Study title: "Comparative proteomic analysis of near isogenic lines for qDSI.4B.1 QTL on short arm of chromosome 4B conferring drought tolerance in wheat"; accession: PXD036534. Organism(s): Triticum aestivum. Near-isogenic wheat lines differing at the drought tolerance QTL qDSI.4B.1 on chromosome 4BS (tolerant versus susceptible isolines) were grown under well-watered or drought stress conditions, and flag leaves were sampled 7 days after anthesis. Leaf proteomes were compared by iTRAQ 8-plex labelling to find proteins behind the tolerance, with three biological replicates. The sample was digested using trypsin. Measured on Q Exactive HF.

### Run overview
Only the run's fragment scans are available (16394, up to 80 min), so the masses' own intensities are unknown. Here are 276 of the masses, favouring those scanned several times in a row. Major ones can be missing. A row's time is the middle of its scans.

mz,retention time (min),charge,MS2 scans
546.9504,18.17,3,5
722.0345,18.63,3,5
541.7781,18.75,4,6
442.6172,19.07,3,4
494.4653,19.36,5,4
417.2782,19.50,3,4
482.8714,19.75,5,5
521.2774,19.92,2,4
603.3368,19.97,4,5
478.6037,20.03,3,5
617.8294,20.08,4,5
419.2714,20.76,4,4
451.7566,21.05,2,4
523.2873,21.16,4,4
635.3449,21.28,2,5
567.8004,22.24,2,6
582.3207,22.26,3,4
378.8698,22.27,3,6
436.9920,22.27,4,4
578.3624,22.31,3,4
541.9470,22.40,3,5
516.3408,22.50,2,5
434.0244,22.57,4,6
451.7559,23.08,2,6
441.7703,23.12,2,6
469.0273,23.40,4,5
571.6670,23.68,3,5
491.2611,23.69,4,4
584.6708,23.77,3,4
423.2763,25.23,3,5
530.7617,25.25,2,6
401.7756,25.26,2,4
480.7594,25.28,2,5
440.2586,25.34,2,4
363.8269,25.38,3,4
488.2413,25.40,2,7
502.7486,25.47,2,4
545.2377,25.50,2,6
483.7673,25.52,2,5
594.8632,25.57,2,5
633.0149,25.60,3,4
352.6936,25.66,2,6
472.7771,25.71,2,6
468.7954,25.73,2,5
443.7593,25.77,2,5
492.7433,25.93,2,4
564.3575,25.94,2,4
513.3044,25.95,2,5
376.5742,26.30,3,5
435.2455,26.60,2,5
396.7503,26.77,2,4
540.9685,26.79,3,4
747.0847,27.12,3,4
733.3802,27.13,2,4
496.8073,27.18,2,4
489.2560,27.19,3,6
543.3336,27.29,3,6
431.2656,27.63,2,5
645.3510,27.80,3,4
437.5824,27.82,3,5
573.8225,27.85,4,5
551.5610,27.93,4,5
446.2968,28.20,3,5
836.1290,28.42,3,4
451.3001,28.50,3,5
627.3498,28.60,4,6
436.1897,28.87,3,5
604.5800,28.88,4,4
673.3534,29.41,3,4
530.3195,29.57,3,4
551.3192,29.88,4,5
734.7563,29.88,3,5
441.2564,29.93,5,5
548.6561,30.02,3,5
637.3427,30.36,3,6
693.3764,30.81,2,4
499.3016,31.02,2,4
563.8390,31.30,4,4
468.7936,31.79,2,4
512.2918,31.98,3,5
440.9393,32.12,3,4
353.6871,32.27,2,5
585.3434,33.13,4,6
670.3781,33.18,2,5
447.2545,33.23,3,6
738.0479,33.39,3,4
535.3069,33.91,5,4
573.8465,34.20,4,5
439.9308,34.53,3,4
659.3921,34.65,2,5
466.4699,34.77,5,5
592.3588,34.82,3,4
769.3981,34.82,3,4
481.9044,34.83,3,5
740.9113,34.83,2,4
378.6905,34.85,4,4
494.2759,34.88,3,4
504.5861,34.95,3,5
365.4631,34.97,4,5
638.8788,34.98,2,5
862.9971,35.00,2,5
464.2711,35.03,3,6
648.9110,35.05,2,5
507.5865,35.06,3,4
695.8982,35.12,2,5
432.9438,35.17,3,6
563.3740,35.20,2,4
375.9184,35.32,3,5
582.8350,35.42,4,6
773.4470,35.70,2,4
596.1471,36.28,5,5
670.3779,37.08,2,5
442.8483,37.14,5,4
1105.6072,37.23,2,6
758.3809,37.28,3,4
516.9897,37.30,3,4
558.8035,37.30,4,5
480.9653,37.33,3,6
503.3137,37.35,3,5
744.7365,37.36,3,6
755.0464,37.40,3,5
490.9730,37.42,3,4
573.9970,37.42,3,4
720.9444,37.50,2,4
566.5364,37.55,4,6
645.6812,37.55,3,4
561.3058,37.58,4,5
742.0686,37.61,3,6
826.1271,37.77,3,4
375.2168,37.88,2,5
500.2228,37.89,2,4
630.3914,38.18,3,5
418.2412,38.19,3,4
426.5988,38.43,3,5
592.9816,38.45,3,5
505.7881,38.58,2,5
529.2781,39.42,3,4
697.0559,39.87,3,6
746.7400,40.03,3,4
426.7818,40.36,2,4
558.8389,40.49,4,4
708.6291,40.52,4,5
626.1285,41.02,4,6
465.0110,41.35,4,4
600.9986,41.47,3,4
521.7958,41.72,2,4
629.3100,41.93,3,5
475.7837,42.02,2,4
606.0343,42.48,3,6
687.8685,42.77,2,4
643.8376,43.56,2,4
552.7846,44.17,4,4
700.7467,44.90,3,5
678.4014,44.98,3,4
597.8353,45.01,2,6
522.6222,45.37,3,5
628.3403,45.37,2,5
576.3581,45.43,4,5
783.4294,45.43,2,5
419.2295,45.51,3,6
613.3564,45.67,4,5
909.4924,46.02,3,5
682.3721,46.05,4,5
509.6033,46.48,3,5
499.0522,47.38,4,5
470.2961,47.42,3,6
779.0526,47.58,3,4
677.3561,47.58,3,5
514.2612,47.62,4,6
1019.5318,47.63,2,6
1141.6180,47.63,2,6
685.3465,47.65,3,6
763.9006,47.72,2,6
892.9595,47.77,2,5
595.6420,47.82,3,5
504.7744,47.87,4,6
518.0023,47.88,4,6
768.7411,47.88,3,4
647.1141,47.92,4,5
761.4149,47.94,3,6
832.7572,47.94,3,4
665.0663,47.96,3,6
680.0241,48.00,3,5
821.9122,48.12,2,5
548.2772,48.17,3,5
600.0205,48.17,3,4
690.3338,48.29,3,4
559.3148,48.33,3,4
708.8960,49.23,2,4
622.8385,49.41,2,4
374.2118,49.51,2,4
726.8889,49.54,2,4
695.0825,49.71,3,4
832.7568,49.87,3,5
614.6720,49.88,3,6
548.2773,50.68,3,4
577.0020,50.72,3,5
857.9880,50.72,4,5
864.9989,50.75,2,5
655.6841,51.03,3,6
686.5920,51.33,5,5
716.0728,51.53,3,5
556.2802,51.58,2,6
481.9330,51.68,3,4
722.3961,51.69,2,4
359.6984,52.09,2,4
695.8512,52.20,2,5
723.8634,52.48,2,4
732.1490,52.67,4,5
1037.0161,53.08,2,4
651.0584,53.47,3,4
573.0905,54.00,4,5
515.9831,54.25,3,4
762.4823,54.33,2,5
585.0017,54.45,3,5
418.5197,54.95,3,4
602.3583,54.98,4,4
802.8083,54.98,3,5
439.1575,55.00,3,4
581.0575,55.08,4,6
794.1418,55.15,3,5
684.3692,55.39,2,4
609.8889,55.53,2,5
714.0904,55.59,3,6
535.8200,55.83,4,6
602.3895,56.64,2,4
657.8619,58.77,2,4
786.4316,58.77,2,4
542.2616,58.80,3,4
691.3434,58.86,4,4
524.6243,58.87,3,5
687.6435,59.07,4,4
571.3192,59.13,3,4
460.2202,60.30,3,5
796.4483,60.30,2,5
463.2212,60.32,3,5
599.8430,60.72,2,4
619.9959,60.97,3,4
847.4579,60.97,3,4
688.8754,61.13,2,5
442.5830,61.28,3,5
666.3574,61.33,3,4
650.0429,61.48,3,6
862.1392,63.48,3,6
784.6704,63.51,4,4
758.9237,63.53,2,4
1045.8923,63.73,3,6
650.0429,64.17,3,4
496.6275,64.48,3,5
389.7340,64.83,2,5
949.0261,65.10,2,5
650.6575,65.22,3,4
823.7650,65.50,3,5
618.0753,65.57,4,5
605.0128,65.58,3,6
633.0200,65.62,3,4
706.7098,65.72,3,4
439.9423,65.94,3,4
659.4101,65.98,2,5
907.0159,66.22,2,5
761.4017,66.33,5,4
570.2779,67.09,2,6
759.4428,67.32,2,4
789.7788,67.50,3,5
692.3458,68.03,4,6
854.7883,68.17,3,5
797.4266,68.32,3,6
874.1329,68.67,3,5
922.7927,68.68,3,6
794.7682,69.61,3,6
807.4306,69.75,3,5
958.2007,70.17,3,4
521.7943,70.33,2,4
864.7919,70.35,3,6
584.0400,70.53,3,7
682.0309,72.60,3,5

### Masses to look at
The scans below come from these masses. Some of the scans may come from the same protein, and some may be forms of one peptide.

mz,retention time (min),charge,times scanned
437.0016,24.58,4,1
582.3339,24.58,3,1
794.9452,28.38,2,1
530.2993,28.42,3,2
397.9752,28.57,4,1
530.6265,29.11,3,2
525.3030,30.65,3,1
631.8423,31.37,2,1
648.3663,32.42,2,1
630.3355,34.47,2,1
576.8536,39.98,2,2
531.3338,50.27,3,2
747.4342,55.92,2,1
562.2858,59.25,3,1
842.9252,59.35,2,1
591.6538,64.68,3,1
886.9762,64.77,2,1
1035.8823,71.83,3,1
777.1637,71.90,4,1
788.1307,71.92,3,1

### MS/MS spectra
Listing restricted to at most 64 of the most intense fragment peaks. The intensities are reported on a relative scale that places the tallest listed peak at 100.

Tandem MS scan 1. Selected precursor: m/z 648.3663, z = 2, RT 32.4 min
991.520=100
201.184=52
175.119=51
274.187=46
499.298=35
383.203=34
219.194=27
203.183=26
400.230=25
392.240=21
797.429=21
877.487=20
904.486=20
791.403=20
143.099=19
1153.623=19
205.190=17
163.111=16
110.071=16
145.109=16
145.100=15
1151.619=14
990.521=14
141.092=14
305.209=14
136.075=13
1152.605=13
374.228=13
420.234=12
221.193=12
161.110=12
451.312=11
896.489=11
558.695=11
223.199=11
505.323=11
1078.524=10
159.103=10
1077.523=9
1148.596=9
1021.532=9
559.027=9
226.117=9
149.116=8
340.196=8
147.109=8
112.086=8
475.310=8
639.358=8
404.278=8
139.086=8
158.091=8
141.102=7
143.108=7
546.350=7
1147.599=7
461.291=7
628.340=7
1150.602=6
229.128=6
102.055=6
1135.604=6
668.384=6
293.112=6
Call: [iTRAQ8plex]-SIYEVPGAR, secure, 99%
Source protein: Aminotransferase class I/classII large domain-containing protein (LOC123084961, A0A3B6HRF5)
Explained peaks: 102.06 -> imm(E) | 112.09 -> imm(R-NH3) | 136.08 -> imm(Y) | 158.09 -> y1-NH3 | 175.12 -> y1 | 226.12 -> int. PGA | 229.13 -> y2-NH3 | 383.20 -> y4-NH3 | 392.24 -> b1 | 400.23 -> y4 | 499.30 -> y5 | 505.32 -> b2 | 628.34 -> y6 | 639.36 -> precursor-H2O^2+ | 668.38 -> b3 | 791.40 -> y7 | 797.43 -> b4 | 896.49 -> b5 | 904.49 -> y8

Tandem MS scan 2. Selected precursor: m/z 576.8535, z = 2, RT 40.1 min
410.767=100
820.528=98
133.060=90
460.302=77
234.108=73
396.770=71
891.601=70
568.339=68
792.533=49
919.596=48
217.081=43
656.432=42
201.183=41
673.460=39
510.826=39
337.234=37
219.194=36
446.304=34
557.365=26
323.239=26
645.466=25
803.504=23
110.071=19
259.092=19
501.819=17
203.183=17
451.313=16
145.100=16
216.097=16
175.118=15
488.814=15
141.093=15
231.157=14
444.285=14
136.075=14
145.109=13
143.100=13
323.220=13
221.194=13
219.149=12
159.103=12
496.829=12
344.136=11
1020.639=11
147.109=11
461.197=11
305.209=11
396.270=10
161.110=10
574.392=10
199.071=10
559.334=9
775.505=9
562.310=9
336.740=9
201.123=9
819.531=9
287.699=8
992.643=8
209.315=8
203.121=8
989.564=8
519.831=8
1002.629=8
Call: [iTRAQ8plex]-RLVFVTN, probable, 95%
Source protein: phosphoglycolate phosphatase (CFC21_024278, A0A9R1JAB1)
Explained peaks: 133.06 -> y1 | 201.12 -> int. VT | 216.10 -> y2-H2O | 217.08 -> y2-NH3 | 234.11 -> y2 | 305.21 -> intact tag | 410.77 -> b4^2+ | 460.30 -> b5^2+ | 501.82 -> b6-H2O^2+ | 510.83 -> b6^2+ | 557.37 -> b2-NH3 | 568.34 -> precursor-NH3^2+ | 574.39 -> b2 | 645.47 -> a3 | 656.43 -> b3-NH3 | 673.46 -> b3 | 792.53 -> a4 | 803.50 -> b4-NH3 | 820.53 -> b4 | 891.60 -> a5 | 919.60 -> b5 | 992.64 -> a6 | 1002.63 -> b6-H2O | 1020.64 -> b6

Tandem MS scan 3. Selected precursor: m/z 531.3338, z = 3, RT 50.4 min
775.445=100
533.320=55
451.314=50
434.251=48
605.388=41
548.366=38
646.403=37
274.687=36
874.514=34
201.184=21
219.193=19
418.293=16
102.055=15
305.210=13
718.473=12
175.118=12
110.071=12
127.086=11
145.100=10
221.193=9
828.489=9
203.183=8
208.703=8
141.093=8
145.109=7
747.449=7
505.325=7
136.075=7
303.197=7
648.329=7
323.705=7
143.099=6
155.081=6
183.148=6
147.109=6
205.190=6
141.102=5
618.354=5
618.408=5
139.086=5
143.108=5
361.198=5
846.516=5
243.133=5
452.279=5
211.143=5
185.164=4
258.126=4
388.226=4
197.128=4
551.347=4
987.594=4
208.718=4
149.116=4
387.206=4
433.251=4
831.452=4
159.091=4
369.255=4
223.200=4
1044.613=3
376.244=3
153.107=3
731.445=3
Call: [iTRAQ8plex]-EVIEVLGPK[iTRAQ8plex], secure, 99%
Source protein: Uncharacterized protein (TRAES_3BF049800100CFD_c1, A0A077RYE2)
Explained peaks: 102.06 -> imm(E) | 127.09 -> int. GP-CO | 155.08 -> int. GP | 243.13 -> int. IE | 274.69 -> y2^2+ | 303.20 -> y3^2+ | 305.21 -> intact tag | 434.25 -> b1 | 451.31 -> y1 | 505.33 -> a2 | 533.32 -> b2 | 548.37 -> y2 | 605.39 -> y3 | 618.41 -> a3 | 646.40 -> b3 | 718.47 -> y4 | 747.45 -> a4 | 775.45 -> b4 | 846.52 -> a5 | 874.51 -> b5 | 987.59 -> b6 | 1044.61 -> b7

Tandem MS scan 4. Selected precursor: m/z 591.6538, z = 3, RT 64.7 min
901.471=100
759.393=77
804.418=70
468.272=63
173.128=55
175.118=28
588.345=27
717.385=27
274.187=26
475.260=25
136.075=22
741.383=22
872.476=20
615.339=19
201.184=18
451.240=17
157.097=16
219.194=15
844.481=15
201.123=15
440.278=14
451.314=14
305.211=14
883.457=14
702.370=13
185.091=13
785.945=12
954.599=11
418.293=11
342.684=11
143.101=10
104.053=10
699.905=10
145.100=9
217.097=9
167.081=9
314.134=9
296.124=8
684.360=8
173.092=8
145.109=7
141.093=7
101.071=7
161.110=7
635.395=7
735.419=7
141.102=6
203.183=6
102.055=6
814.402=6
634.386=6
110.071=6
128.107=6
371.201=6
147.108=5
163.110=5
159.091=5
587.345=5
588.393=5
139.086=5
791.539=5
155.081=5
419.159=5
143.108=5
Call: [iTRAQ8plex]-YFSGLPSELSNVR, secure, 99%
Source protein: AB hydrolase-1 domain-containing protein (CFC21_007450, A0A9R1DE68)
Explained peaks: 102.06 -> imm(E) | 136.08 -> imm(Y) | 157.10 -> int. PS-CO | 167.08 -> int. PS-H2O | 173.13 -> int. LS-CO | 175.12 -> y1 | 185.09 -> int. PS | 201.12 -> int. LS | 274.19 -> y2 | 296.12 -> int. PSE-H2O | 305.21 -> intact tag | 314.13 -> int. PSE | 371.20 -> y3-NH3 | 440.28 -> a1 | 451.24 -> y8^2+ | 468.27 -> b1 | 475.26 -> y4 | 587.35 -> a2 | 588.35 -> y5 | 615.34 -> b2 | 684.36 -> b3-H2O | 702.37 -> b3 | 717.39 -> y6 | 741.38 -> b4-H2O | 759.39 -> b4 | 804.42 -> y7 | 844.48 -> a5 | 872.48 -> b5 | 883.46 -> y8-H2O | 901.47 -> y8

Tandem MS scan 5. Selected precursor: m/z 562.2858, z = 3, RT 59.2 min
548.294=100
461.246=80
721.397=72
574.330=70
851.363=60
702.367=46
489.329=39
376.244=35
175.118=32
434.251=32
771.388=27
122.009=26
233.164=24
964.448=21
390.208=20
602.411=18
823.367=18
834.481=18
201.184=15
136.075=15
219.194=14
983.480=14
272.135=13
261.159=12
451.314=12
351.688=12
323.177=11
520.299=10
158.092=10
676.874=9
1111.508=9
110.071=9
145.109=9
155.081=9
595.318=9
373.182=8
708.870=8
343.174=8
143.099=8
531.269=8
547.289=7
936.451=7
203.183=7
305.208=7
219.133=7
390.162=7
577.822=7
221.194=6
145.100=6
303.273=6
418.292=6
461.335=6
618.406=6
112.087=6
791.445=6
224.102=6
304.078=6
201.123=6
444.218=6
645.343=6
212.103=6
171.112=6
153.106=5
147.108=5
Call: [iTRAQ8plex]-ENPGC[Methylthio]LFIATNR, secure, 99%
Source protein: phosphoglycolate phosphatase (CFC21_024278, A0A9R1JAB1)
Explained peaks: 112.09 -> imm(R-NH3) | 155.08 -> int. PG | 158.09 -> y1-NH3 | 175.12 -> y1 | 212.10 -> int. NP | 233.16 -> int. LF-CO | 261.16 -> int. LF | 272.14 -> y2-NH3 | 304.08 -> int. PGC[Methylthio] | 373.18 -> y3-NH3 | 390.21 -> y3 | 434.25 -> b1 | 444.22 -> y4-NH3 | 461.25 -> y4 | 520.30 -> a2 | 531.27 -> b2-NH3 | 548.29 -> b2 | 574.33 -> y5 | 645.34 -> b3 | 702.37 -> b4 | 721.40 -> y6 | 823.37 -> a5 | 834.48 -> y7 | 851.36 -> b5 | 936.45 -> a6 | 964.45 -> b6 | 983.48 -> y8 | 1111.51 -> b7

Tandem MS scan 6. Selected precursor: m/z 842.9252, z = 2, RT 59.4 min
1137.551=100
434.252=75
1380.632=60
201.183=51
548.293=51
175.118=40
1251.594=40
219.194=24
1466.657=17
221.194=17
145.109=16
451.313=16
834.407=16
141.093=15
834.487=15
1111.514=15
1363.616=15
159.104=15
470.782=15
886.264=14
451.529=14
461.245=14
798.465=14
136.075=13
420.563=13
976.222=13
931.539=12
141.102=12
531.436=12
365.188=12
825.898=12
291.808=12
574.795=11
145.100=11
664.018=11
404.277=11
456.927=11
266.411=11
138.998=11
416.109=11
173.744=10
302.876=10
Same neutral mass as scan 5, in a different charge state and at about the same time. Shared peaks include scan 5's b1, b2, b7, y1, y4 and y7.
Call: [iTRAQ8plex]-ENPGC[Methylthio]LFIATNR, secure, 99%
Source protein: phosphoglycolate phosphatase (CFC21_024278, A0A9R1JAB1)
Explained peaks: 175.12 -> y1 | 434.25 -> b1 | 461.25 -> y4 | 548.29 -> b2 | 834.41 -> precursor-NH3^2+ | 834.49 -> y7 | 1111.51 -> b7 | 1137.55 -> y10 | 1251.59 -> y11

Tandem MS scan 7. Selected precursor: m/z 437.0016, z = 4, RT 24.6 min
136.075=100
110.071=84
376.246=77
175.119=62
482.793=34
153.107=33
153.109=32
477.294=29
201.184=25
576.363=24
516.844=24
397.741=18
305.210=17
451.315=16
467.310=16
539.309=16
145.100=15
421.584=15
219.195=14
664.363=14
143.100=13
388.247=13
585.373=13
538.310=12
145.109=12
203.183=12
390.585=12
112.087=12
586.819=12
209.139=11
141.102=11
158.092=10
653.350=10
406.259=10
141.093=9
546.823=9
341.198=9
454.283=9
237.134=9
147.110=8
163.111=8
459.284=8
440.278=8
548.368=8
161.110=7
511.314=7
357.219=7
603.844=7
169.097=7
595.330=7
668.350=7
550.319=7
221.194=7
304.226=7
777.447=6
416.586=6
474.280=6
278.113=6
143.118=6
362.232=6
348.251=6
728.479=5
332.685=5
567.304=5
Call: [iTRAQ8plex]-AYNQGLINHVRR, secure, 99%
Source protein: Uncharacterized protein (CFC21_050000, A0A9R1K403)
Explained peaks: 110.07 -> imm(H) | 112.09 -> imm(R-NH3) | 136.08 -> imm(Y) | 158.09 -> y1-NH3 | 175.12 -> y1 | 209.14 -> int. HV-CO | 237.13 -> int. HV | 278.11 -> int. YN | 305.21 -> intact tag | 332.69 -> y5-NH3^2+ | 341.20 -> y5^2+ | 348.25 -> a1 | 376.25 -> b1 | 397.74 -> y6^2+ | 454.28 -> y7^2+ | 474.28 -> y8-NH3^2+ | 482.79 -> y8^2+ | 511.31 -> a2 | 538.31 -> y9-NH3^2+ | 539.31 -> b2 | 546.82 -> y9^2+ | 550.32 -> y4-NH3 | 595.33 -> y10-NH3^2+ | 603.84 -> y10^2+ | 653.35 -> b3 | 664.36 -> y5-NH3 | 777.45 -> y6-NH3

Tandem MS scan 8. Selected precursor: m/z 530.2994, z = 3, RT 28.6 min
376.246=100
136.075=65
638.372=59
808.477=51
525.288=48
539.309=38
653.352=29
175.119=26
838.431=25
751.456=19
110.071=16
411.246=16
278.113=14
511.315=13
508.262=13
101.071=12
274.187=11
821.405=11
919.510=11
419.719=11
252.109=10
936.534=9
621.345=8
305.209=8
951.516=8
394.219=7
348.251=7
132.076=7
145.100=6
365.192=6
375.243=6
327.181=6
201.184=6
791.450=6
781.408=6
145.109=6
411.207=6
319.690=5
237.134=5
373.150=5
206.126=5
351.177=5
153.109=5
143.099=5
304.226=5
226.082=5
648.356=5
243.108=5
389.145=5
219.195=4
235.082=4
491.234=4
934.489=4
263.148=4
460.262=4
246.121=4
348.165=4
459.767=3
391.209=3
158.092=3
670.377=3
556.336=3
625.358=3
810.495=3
Against scan 7, the neutral mass is about 156.10 Da lighter. Recurring here: that scan's b1, b2, b3 and y1. Moved by the same mass, divided by the ion's charge: scan 7's y5^2+ to 263.15 (y4^2+ here), y6^2+ to 319.69 (y5^2+ here).
Call: [iTRAQ8plex]-AYNQGLINHVR, secure, 99%
Source protein: Uncharacterized protein (CFC21_050000, A0A9R1K403)
Explained peaks: 101.07 -> imm(Q) | 110.07 -> imm(H) | 136.08 -> imm(Y) | 158.09 -> y1-NH3 | 175.12 -> y1 | 206.13 -> y3^2+ | 237.13 -> int. HV | 243.11 -> int. NQ | 252.11 -> int. NH | 263.15 -> y4^2+ | 274.19 -> y2 | 278.11 -> int. YN | 319.69 -> y5^2+ | 348.25 -> a1 | 351.18 -> int. NHV | 365.19 -> int. INH | 376.25 -> b1 | 394.22 -> y3-NH3 | 411.25 -> y3 | 460.26 -> y8-NH3^2+ | 508.26 -> y4-NH3 | 511.32 -> a2 | 525.29 -> y4 | 539.31 -> b2 | 621.35 -> y5-NH3 | 625.36 -> a3 | 638.37 -> y5 | 653.35 -> b3 | 751.46 -> y6 | 781.41 -> b4 | 791.45 -> y7-NH3 | 808.48 -> y7 | 821.41 -> b5-NH3 | 838.43 -> b5 | 919.51 -> y8-NH3 | 934.49 -> b6-NH3 | 936.53 -> y8 | 951.52 -> b6

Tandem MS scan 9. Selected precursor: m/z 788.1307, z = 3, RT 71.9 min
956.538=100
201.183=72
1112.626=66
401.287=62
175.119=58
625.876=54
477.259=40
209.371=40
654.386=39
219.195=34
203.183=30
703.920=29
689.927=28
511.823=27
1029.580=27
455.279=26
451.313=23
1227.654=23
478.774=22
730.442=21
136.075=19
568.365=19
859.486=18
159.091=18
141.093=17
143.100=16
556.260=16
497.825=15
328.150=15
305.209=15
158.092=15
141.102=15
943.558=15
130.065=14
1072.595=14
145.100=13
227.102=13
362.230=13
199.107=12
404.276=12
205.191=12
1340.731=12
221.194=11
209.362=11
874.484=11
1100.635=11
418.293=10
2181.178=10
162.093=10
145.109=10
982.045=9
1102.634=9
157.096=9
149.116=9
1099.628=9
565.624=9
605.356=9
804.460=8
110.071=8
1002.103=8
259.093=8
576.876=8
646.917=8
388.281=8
Call: [iTRAQ8plex]-GDK[iTRAQ8plex]LIDGVPETLDLLR, secure, 99%
Source protein: phosphoglycolate phosphatase (CFC21_024278, A0A9R1JAB1)
Explained peaks: 157.10 -> int. GV | 158.09 -> y1-NH3 | 175.12 -> y1 | 199.11 -> int. PE-CO | 227.10 -> int. PE | 305.21 -> intact tag | 328.15 -> int. PET | 362.23 -> b1 | 401.29 -> y3 | 455.28 -> b3^2+ | 477.26 -> b2 | 478.77 -> y8^2+ | 511.82 -> b4^2+ | 556.26 -> int. PETLD | 568.37 -> b5^2+ | 625.88 -> b6^2+ | 654.39 -> b7^2+ | 703.92 -> b8^2+ | 730.44 -> y6 | 859.49 -> y7 | 943.56 -> y14^2+ | 956.54 -> y8 | 1029.58 -> b14-NH3^2+ | 1112.63 -> y10 | 1227.65 -> y11 | 1340.73 -> y12

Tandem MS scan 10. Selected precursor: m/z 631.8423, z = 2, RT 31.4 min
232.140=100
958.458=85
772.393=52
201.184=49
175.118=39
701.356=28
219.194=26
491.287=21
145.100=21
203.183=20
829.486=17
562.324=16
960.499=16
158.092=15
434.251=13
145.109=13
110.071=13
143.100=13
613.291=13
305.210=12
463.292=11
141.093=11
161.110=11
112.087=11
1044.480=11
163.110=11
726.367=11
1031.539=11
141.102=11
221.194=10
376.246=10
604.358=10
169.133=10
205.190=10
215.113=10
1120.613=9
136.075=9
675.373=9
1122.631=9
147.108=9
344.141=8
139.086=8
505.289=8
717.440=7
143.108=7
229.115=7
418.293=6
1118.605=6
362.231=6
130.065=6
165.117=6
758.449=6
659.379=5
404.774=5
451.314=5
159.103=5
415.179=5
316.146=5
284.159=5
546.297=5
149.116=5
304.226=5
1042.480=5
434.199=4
Call: [iTRAQ8plex]-WAAPVSDGR, secure, 98%
Source protein: Heme-binding protein 2 (CFC21_034597, A0A9R1JLP8)
Explained peaks: 112.09 -> imm(R-NH3) | 158.09 -> y1-NH3 | 175.12 -> y1 | 215.11 -> y2-NH3 | 232.14 -> y2 | 284.16 -> int. PVS | 305.21 -> intact tag | 434.20 -> y4 | 463.29 -> a1 | 491.29 -> b1 | 562.32 -> b2 | 613.29 -> y6-NH3 | 701.36 -> y7 | 772.39 -> y8 | 829.49 -> b5 | 1031.54 -> b7

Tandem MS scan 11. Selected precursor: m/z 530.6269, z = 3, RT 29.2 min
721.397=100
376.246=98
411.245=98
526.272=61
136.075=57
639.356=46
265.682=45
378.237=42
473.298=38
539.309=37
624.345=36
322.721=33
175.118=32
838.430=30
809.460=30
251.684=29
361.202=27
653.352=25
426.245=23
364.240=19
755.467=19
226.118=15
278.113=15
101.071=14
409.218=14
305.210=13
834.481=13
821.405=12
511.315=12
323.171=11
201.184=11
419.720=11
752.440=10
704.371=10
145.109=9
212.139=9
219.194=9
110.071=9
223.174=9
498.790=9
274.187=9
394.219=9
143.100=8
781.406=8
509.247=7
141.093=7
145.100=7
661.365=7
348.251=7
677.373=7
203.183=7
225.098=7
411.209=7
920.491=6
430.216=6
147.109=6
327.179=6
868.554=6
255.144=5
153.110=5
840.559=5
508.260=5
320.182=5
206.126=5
Compared with scan 8, this peptide measures about 0.98 Da heavier. Shared peaks include that scan's b2, b3, b4, b5, y1, y2, y3 and y3^2+. Shifted by that mass, divided by the ion's charge: that scan's y4 to 526.27, y5 to 639.36, y5^2+ to 320.18, y6 to 752.44, y7 to 809.46.
Call: [iTRAQ8plex]-AYNQGLIN[Deamidated]HVR, secure, 99%
Source protein: Uncharacterized protein (CFC21_050000, A0A9R1K403)
Explained peaks: 101.07 -> imm(Q) | 110.07 -> imm(H) | 136.08 -> imm(Y) | 175.12 -> y1 | 206.13 -> y3^2+ | 274.19 -> y2 | 278.11 -> int. YN | 305.21 -> intact tag | 320.18 -> y5^2+ | 348.25 -> a1 | 376.25 -> b1 | 394.22 -> y3-NH3 | 411.25 -> y3 | 508.26 -> y4-H2O | 509.25 -> y4-NH3 | 511.32 -> a2 | 526.27 -> y4 | 539.31 -> b2 | 639.36 -> y5 | 653.35 -> b3 | 752.44 -> y6 | 781.41 -> b4 | 809.46 -> y7 | 821.41 -> b5-NH3 | 838.43 -> b5 | 920.49 -> y8-NH3

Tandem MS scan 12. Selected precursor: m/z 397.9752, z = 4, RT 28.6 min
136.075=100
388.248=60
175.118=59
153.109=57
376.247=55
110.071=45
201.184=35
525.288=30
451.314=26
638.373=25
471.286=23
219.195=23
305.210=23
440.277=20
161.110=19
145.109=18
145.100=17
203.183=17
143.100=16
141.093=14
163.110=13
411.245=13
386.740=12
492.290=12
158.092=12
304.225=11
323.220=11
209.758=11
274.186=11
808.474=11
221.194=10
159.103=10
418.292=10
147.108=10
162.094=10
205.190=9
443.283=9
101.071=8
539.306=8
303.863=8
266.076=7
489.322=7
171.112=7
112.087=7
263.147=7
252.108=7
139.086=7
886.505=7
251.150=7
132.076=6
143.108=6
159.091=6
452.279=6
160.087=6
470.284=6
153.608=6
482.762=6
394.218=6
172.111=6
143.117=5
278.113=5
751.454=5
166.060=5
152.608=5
Same neutral mass as scan 8, in a different charge state and at about the same time. Shared peaks include that scan's y1, y2, y3, y4, y4^2+, y5, y6 and y7.
Call: [iTRAQ8plex]-AYNQGLINHVR, secure, 99%
Source protein: Uncharacterized protein (CFC21_050000, A0A9R1K403)
Explained peaks: 101.07 -> imm(Q) | 110.07 -> imm(H) | 112.09 -> imm(R-NH3) | 136.08 -> imm(Y) | 158.09 -> y1-NH3 | 175.12 -> y1 | 263.15 -> y4^2+ | 274.19 -> y2 | 305.21 -> intact tag | 376.25 -> b1 | 394.22 -> y3-NH3 | 411.25 -> y3 | 525.29 -> y4 | 539.31 -> b2 | 638.37 -> y5 | 751.45 -> y6 | 808.47 -> y7

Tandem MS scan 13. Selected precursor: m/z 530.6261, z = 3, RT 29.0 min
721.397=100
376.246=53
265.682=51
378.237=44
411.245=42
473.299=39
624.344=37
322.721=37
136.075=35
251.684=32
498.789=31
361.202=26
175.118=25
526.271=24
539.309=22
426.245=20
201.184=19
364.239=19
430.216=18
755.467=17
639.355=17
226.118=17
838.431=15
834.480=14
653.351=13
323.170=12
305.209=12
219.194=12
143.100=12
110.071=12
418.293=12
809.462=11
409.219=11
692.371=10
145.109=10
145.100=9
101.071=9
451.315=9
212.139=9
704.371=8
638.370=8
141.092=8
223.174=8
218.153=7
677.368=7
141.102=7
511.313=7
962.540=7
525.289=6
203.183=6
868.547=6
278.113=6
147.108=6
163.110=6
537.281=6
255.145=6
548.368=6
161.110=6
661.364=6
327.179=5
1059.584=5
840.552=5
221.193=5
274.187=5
The same precursor as scan 11 and at about the same time. Shared peaks include that scan's b3, b5, y1, y2, y3, y4, y5 and y7.
Call: [iTRAQ8plex]-AYNQGLIN[Deamidated]HVR, secure, 99%
Source protein: Uncharacterized protein (CFC21_050000, A0A9R1K403)
Explained peaks: 101.07 -> imm(Q) | 110.07 -> imm(H) | 136.08 -> imm(Y) | 175.12 -> y1 | 274.19 -> y2 | 305.21 -> intact tag | 376.25 -> b1 | 411.25 -> y3 | 511.31 -> a2 | 526.27 -> y4 | 539.31 -> b2 | 639.36 -> y5 | 653.35 -> b3 | 809.46 -> y7 | 838.43 -> b5

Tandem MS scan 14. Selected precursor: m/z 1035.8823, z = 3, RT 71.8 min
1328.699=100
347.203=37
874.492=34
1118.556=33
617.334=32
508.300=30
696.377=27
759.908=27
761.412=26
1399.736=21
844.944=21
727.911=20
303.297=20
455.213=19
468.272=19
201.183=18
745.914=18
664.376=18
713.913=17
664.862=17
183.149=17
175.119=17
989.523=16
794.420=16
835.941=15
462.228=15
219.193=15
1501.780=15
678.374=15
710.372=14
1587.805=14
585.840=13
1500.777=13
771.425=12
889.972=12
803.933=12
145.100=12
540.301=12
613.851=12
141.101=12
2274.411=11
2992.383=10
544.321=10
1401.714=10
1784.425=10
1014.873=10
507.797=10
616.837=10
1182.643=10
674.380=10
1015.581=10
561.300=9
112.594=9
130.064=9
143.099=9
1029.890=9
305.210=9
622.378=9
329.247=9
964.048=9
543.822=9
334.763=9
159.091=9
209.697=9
Call: [iTRAQ8plex]-YK[iTRAQ8plex]DAM[Oxidation]WVSTAPIEDISLVDATR, secure, 99%
Source protein: Heme-binding protein 2 (CFC21_034597, A0A9R1JLP8)
Explained peaks: 159.09 -> imm(W) | 175.12 -> y1 | 305.21 -> intact tag | 347.20 -> y3 | 455.21 -> int. PIED | 462.23 -> y4 | 468.27 -> b1 | 508.30 -> b3^2+ | 543.82 -> b4^2+ | 544.32 -> b4^2+ isotope | 561.30 -> y5 | 617.33 -> b5^2+ | 664.86 -> y12^2+ | 674.38 -> y6 | 710.37 -> b6^2+ | 759.91 -> b7^2+ | 761.41 -> y7 | 794.42 -> y15^2+ | 844.94 -> b9-H2O^2+ | 874.49 -> y8 | 989.52 -> y9 | 1015.58 -> b3 | 1029.89 -> precursor-H2O^3+ | 1118.56 -> y10 | 1328.70 -> y12 | 1399.74 -> y13 | 1401.71 -> b6-H2O | 1500.78 -> y14 | 1501.78 -> b7-NH3 | 1587.81 -> y15

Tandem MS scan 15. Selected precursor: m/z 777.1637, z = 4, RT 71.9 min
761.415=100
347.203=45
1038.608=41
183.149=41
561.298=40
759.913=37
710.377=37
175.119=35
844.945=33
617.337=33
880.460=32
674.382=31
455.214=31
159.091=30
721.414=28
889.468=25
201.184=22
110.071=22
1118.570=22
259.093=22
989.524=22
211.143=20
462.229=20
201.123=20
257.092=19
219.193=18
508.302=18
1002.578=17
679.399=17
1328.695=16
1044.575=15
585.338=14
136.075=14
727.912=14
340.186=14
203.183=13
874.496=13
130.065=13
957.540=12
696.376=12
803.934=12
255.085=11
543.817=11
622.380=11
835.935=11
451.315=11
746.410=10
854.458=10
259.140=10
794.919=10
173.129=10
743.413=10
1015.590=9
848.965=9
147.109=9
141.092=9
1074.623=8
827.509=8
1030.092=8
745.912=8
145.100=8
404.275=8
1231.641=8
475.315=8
Same neutral mass as scan 14, at another charge and at about the same time. Recurring here: that scan's y4, y5, y6, y7, y8, y9, y10 and y12.
Call: [iTRAQ8plex]-YK[iTRAQ8plex]DAM[Oxidation]WVSTAPIEDISLVDATR, secure, 99%
Source protein: Heme-binding protein 2 (CFC21_034597, A0A9R1JLP8)
Explained peaks: 136.08 -> imm(Y) | 159.09 -> imm(W) | 173.13 -> int. IS-CO | 175.12 -> y1 | 183.15 -> int. PI-CO | 201.12 -> int. IS | 211.14 -> int. PI | 259.14 -> y2-NH3 | 340.19 -> int. PIE | 347.20 -> y3 | 455.21 -> int. PIED | 462.23 -> y4 | 508.30 -> b3^2+ | 543.82 -> b4^2+ | 561.30 -> y5 | 617.34 -> b5^2+ | 674.38 -> y6 | 710.38 -> b6^2+ | 743.41 -> y7-H2O | 759.91 -> b7^2+ | 761.42 -> y7 | 794.92 -> b8-NH3^2+ | 844.95 -> b9-H2O^2+ | 874.50 -> y8 | 880.46 -> b10-H2O^2+ | 889.47 -> b10^2+ | 989.52 -> y9 | 1015.59 -> b3 | 1118.57 -> y10 | 1231.64 -> y11 | 1328.70 -> y12

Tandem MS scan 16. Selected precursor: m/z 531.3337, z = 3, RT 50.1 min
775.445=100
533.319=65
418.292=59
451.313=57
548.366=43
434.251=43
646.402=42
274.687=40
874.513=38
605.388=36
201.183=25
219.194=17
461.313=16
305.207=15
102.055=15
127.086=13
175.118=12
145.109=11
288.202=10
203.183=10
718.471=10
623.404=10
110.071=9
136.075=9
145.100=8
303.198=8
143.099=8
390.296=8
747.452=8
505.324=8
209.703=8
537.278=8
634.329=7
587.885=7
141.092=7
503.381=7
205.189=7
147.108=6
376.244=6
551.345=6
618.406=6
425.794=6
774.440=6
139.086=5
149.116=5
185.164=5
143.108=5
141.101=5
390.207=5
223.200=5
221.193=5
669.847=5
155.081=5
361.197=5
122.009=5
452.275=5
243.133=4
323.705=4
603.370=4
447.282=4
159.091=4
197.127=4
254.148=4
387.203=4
The same precursor as scan 3 and at about the same time. The peaks in common include that scan's b4, b5, y1, y2, y2^2+, y3, y3^2+ and y4.
Call: [iTRAQ8plex]-EVIEVLGPK[iTRAQ8plex], secure, 99%
Source protein: Uncharacterized protein (TRAES_3BF049800100CFD_c1, A0A077RYE2)
Explained peaks: 102.06 -> imm(E) | 127.09 -> int. GP-CO | 155.08 -> int. GP | 243.13 -> int. IE | 274.69 -> y2^2+ | 303.20 -> y3^2+ | 434.25 -> b1 | 451.31 -> y1 | 505.32 -> a2 | 533.32 -> b2 | 548.37 -> y2 | 605.39 -> y3 | 618.41 -> a3 | 646.40 -> b3 | 718.47 -> y4 | 747.45 -> a4 | 775.45 -> b4 | 874.51 -> b5

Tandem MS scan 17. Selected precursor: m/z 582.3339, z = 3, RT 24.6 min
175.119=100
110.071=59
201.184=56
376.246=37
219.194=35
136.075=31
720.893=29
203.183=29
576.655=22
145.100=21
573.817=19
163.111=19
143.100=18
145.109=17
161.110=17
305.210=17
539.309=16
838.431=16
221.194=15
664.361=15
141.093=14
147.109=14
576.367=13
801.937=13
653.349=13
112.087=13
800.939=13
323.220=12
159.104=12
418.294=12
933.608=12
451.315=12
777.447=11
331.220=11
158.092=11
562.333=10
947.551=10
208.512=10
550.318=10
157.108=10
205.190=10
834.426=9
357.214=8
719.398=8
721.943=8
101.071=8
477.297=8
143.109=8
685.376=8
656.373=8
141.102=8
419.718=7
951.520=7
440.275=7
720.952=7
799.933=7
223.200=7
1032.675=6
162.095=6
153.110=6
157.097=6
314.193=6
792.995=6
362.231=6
The same neutral mass as scan 7, in a different charge state and at about the same time. The peaks in common include scan 7's b1, b2, b3 and y1.
Call: [iTRAQ8plex]-AYNQGLINHVRR, secure, 99%
Source protein: Uncharacterized protein (CFC21_050000, A0A9R1K403)
Explained peaks: 101.07 -> imm(Q) | 110.07 -> imm(H) | 112.09 -> imm(R-NH3) | 136.08 -> imm(Y) | 157.11 -> y1-H2O | 158.09 -> y1-NH3 | 175.12 -> y1 | 305.21 -> intact tag | 314.19 -> y2-NH3 | 331.22 -> y2 | 376.25 -> b1 | 539.31 -> b2 | 550.32 -> y4-NH3 | 576.66 -> precursor-NH3^3+ | 653.35 -> b3 | 664.36 -> y5-NH3 | 685.38 -> y11^2+ | 777.45 -> y6-NH3 | 838.43 -> b5 | 947.55 -> y8-NH3 | 951.52 -> b6

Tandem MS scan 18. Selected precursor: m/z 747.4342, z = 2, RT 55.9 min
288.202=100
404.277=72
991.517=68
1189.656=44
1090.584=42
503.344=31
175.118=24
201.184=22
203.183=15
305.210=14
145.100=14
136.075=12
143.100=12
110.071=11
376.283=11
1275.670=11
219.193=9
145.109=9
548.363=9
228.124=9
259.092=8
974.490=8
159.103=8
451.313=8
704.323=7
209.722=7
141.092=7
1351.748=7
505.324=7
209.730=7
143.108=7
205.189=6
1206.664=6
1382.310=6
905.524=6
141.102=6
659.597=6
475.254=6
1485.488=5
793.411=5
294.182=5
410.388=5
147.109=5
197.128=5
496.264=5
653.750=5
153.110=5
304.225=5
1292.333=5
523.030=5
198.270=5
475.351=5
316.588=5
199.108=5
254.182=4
Call: [iTRAQ8plex]-VVPTIYNDIR, uncertain, 55%
Source protein: Endoplasmic reticulum vesicle transporter C-terminal domain-containing protein (LOC123182422, A0A1D5SXM7), if the peptide is right
Explained peaks: 136.08 -> imm(Y) | 175.12 -> y1 | 197.13 -> int. VP | 199.11 -> int. PT | 288.20 -> y2 | 305.21 -> intact tag | 376.28 -> a1 | 404.28 -> b1 | 475.25 -> int. PTIY | 475.35 -> a2 | 496.26 -> y8^2+ | 503.34 -> b2 | 704.32 -> int. PTIYND | 793.41 -> y6 | 974.49 -> y8-NH3 | 991.52 -> y8 | 1090.58 -> y9 | 1206.66 -> b8

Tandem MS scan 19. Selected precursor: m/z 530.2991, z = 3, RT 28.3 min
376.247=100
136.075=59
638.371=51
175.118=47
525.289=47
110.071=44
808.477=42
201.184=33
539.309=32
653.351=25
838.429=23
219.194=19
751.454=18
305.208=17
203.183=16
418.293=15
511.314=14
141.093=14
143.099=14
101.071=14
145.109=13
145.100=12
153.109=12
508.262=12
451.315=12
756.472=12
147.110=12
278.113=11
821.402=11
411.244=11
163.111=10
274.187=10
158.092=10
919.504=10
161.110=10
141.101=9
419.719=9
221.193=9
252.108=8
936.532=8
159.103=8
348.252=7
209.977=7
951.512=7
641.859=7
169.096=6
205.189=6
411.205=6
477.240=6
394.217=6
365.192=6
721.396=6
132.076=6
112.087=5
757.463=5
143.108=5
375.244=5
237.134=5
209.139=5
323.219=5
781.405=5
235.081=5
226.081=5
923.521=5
Same precursor as scan 8 and at about the same time. Recurring here: scan 8's y1, y2, y3, y4, y5, y6, y7 and y8.
Call: [iTRAQ8plex]-AYNQGLINHVR, secure, 99%
Source protein: Uncharacterized protein (CFC21_050000, A0A9R1K403)
Explained peaks: 101.07 -> imm(Q) | 110.07 -> imm(H) | 112.09 -> imm(R-NH3) | 136.08 -> imm(Y) | 158.09 -> y1-NH3 | 175.12 -> y1 | 209.14 -> int. HV-CO | 237.13 -> int. HV | 252.11 -> int. NH | 274.19 -> y2 | 278.11 -> int. YN | 305.21 -> intact tag | 348.25 -> a1 | 365.19 -> int. INH | 376.25 -> b1 | 394.22 -> y3-NH3 | 411.24 -> y3 | 508.26 -> y4-NH3 | 511.31 -> a2 | 525.29 -> y4 | 539.31 -> b2 | 638.37 -> y5 | 653.35 -> b3 | 751.45 -> y6 | 781.41 -> b4 | 808.48 -> y7 | 821.40 -> b5-NH3 | 838.43 -> b5 | 919.50 -> y8-NH3 | 923.52 -> a6 | 936.53 -> y8 | 951.51 -> b6

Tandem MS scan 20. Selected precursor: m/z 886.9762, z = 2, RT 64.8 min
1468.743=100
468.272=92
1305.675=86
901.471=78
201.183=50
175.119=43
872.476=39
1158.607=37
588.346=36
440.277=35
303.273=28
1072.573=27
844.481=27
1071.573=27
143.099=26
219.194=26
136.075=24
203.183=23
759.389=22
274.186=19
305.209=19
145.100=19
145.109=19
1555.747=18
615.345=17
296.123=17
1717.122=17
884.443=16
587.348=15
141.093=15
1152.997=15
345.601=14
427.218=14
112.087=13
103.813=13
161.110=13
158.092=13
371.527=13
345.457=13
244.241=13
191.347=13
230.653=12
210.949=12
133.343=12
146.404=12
Same neutral mass as scan 4, in a different charge state and at about the same time. Shared peaks include scan 4's b1, b2, b4, b5, y1, y2, y5 and y8.
Call: [iTRAQ8plex]-YFSGLPSELSNVR, secure, 99%
Source protein: AB hydrolase-1 domain-containing protein (CFC21_007450, A0A9R1DE68)
Explained peaks: 112.09 -> imm(R-NH3) | 136.08 -> imm(Y) | 158.09 -> y1-NH3 | 175.12 -> y1 | 274.19 -> y2 | 305.21 -> intact tag | 427.22 -> int. LPSE | 440.28 -> a1 | 468.27 -> b1 | 587.35 -> a2 | 588.35 -> y5 | 615.35 -> b2 | 759.39 -> b4 | 844.48 -> a5 | 872.48 -> b5 | 884.44 -> y8-NH3 | 901.47 -> y8 | 1071.57 -> y10 | 1072.57 -> y10 isotope | 1158.61 -> y11 | 1305.68 -> y12

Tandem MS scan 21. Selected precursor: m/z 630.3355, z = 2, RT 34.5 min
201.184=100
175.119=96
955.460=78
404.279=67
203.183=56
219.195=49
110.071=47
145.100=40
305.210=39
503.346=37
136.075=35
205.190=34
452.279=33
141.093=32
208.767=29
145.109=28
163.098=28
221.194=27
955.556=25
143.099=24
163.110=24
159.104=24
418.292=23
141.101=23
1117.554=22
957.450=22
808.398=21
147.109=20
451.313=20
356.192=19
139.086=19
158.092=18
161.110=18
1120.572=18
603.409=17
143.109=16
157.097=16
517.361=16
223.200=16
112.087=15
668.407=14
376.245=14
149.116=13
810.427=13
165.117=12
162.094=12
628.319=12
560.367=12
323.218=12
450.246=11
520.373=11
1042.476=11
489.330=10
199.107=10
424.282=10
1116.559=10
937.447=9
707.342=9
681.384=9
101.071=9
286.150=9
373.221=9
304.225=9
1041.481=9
Call: [iTRAQ8plex]-FTQEFQR, probable, 90%
Source protein: Helicase ATP-binding domain-containing protein (LOC123111508, A0A3B6LKH3)
Explained peaks: 101.07 -> imm(Q) | 112.09 -> imm(R-NH3) | 158.09 -> y1-NH3 | 175.12 -> y1 | 286.15 -> y2-NH3 | 305.21 -> intact tag | 424.28 -> a1 | 450.25 -> y3 | 452.28 -> b1 | 681.38 -> b3 | 707.34 -> y5 | 808.40 -> y6 | 810.43 -> b4

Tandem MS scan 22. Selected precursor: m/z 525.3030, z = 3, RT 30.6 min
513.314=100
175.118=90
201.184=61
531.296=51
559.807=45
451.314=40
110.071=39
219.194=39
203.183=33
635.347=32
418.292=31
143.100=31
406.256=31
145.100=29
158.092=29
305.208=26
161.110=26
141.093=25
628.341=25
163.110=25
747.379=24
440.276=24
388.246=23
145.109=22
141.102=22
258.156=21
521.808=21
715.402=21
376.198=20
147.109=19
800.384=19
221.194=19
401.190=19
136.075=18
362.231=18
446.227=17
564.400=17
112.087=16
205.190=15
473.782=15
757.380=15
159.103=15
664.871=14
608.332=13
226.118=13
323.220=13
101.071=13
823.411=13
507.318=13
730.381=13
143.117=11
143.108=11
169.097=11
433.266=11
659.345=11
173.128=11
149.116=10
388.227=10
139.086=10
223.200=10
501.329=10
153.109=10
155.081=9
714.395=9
Call: [iTRAQ8plex]-ITVRGDDGPLAR, secure, 99%
Source protein: Activator of Hsp90 ATPase AHSA1-like N-terminal domain-containing protein (LOC123154284, A0A3B6RJB7)
Explained peaks: 112.09 -> imm(R-NH3) | 158.09 -> y1-NH3 | 175.12 -> y1 | 418.29 -> b1 | 473.78 -> b6^2+ | 501.33 -> b2-H2O | 513.31 -> y5 | 531.30 -> b7^2+ | 559.81 -> b8^2+ | 608.33 -> b9^2+ | 628.34 -> y6 | 664.87 -> b10^2+ | 800.38 -> y8

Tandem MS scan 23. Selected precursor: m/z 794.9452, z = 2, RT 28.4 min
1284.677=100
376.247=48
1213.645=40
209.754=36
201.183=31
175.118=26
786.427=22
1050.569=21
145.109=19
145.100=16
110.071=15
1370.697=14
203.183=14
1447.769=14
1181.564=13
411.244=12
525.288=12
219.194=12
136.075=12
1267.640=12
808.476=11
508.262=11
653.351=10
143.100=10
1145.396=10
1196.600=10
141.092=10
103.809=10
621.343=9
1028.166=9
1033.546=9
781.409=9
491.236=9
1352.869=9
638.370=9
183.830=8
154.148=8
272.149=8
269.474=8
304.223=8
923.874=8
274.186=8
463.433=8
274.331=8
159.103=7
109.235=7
The same neutral mass as scan 19, in a different charge state and at about the same time. Recurring here: that scan's b3, b4, y1, y2, y3, y4, y5 and y7.
Call: [iTRAQ8plex]-AYNQGLINHVR, secure, 99%
Source protein: Uncharacterized protein (CFC21_050000, A0A9R1K403)
Explained peaks: 110.07 -> imm(H) | 136.08 -> imm(Y) | 175.12 -> y1 | 274.19 -> y2 | 376.25 -> b1 | 411.24 -> y3 | 508.26 -> y4-NH3 | 525.29 -> y4 | 621.34 -> y5-NH3 | 638.37 -> y5 | 653.35 -> b3 | 781.41 -> b4 | 786.43 -> precursor-NH3^2+ | 808.48 -> y7 | 1033.55 -> y9-NH3 | 1050.57 -> y9 | 1196.60 -> y10-NH3 | 1213.65 -> y10

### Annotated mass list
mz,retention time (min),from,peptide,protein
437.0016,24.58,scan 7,[iTRAQ8plex]-AYNQGLINHVRR,Uncharacterized protein (A0A9R1K403)
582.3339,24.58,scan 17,[iTRAQ8plex]-AYNQGLINHVRR,Uncharacterized protein (A0A9R1K403)
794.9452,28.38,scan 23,[iTRAQ8plex]-AYNQGLINHVR,Uncharacterized protein (A0A9R1K403)
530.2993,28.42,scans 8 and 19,[iTRAQ8plex]-AYNQGLINHVR,Uncharacterized protein (A0A9R1K403)
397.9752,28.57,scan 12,[iTRAQ8plex]-AYNQGLINHVR,Uncharacterized protein (A0A9R1K403)
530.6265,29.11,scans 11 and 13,[iTRAQ8plex]-AYNQGLIN[Deamidated]HVR,Uncharacterized protein (A0A9R1K403)
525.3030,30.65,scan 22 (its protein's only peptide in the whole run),[iTRAQ8plex]-ITVRGDDGPLAR,Activator of Hsp90 ATPase AHSA1-like N-terminal domain-containing protein (A0A3B6RJB7) (rests on one peptide)
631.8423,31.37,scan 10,[iTRAQ8plex]-WAAPVSDGR,Heme-binding protein 2 (A0A9R1JLP8)
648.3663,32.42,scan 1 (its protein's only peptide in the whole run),[iTRAQ8plex]-SIYEVPGAR,Aminotransferase class I/classII large domain-containing protein (A0A3B6HRF5) (rests on one peptide)
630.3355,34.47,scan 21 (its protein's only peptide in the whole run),[iTRAQ8plex]-FTQEFQR,Helicase ATP-binding domain-containing protein (A0A3B6LKH3) (rests on one peptide)
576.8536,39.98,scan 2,[iTRAQ8plex]-RLVFVTN,phosphoglycolate phosphatase (A0A9R1JAB1)
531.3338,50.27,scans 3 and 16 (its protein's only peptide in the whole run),[iTRAQ8plex]-EVIEVLGPK[iTRAQ8plex],Uncharacterized protein (A0A077RYE2) (rests on one peptide)
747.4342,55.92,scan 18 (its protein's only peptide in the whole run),[iTRAQ8plex]-VVPTIYNDIR (uncertain),"Endoplasmic reticulum vesicle transporter C-terminal domain-containing protein (A0A1D5SXM7), if the peptide is right (rests on one peptide)"
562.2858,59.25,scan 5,[iTRAQ8plex]-ENPGC[Methylthio]LFIATNR,phosphoglycolate phosphatase (A0A9R1JAB1)
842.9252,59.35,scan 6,[iTRAQ8plex]-ENPGC[Methylthio]LFIATNR,phosphoglycolate phosphatase (A0A9R1JAB1)
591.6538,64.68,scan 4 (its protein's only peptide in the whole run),[iTRAQ8plex]-YFSGLPSELSNVR,AB hydrolase-1 domain-containing protein (A0A9R1DE68) (rests on one peptide)
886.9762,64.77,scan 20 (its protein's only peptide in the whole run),[iTRAQ8plex]-YFSGLPSELSNVR,AB hydrolase-1 domain-containing protein (A0A9R1DE68) (rests on one peptide)
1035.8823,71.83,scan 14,[iTRAQ8plex]-YK[iTRAQ8plex]DAM[Oxidation]WVSTAPIEDISLVDATR,Heme-binding protein 2 (A0A9R1JLP8)
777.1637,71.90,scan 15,[iTRAQ8plex]-YK[iTRAQ8plex]DAM[Oxidation]WVSTAPIEDISLVDATR,Heme-binding protein 2 (A0A9R1JLP8)
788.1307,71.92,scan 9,[iTRAQ8plex]-GDK[iTRAQ8plex]LIDGVPETLDLLR,phosphoglycolate phosphatase (A0A9R1JAB1)

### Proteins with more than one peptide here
- Scans 2, 5, 6 and 9: 3 peptides of phosphoglycolate phosphatase (CFC21_024278, A0A9R1JAB1). These scans cover residues 93-108, 113-119 and 235-246 of its 362 residues.
- Scans 7, 8, 11, 12, 13, 17, 19 and 23: 2 peptides of Uncharacterized protein (CFC21_050000, A0A9R1K403). These scans cover residues 279-290 of its 336 residues.
- Scans 10, 14 and 15: 2 peptides of Heme-binding protein 2 (CFC21_034597, A0A9R1JLP8). These scans cover residues 45-66 and 169-177 of its 215 residues.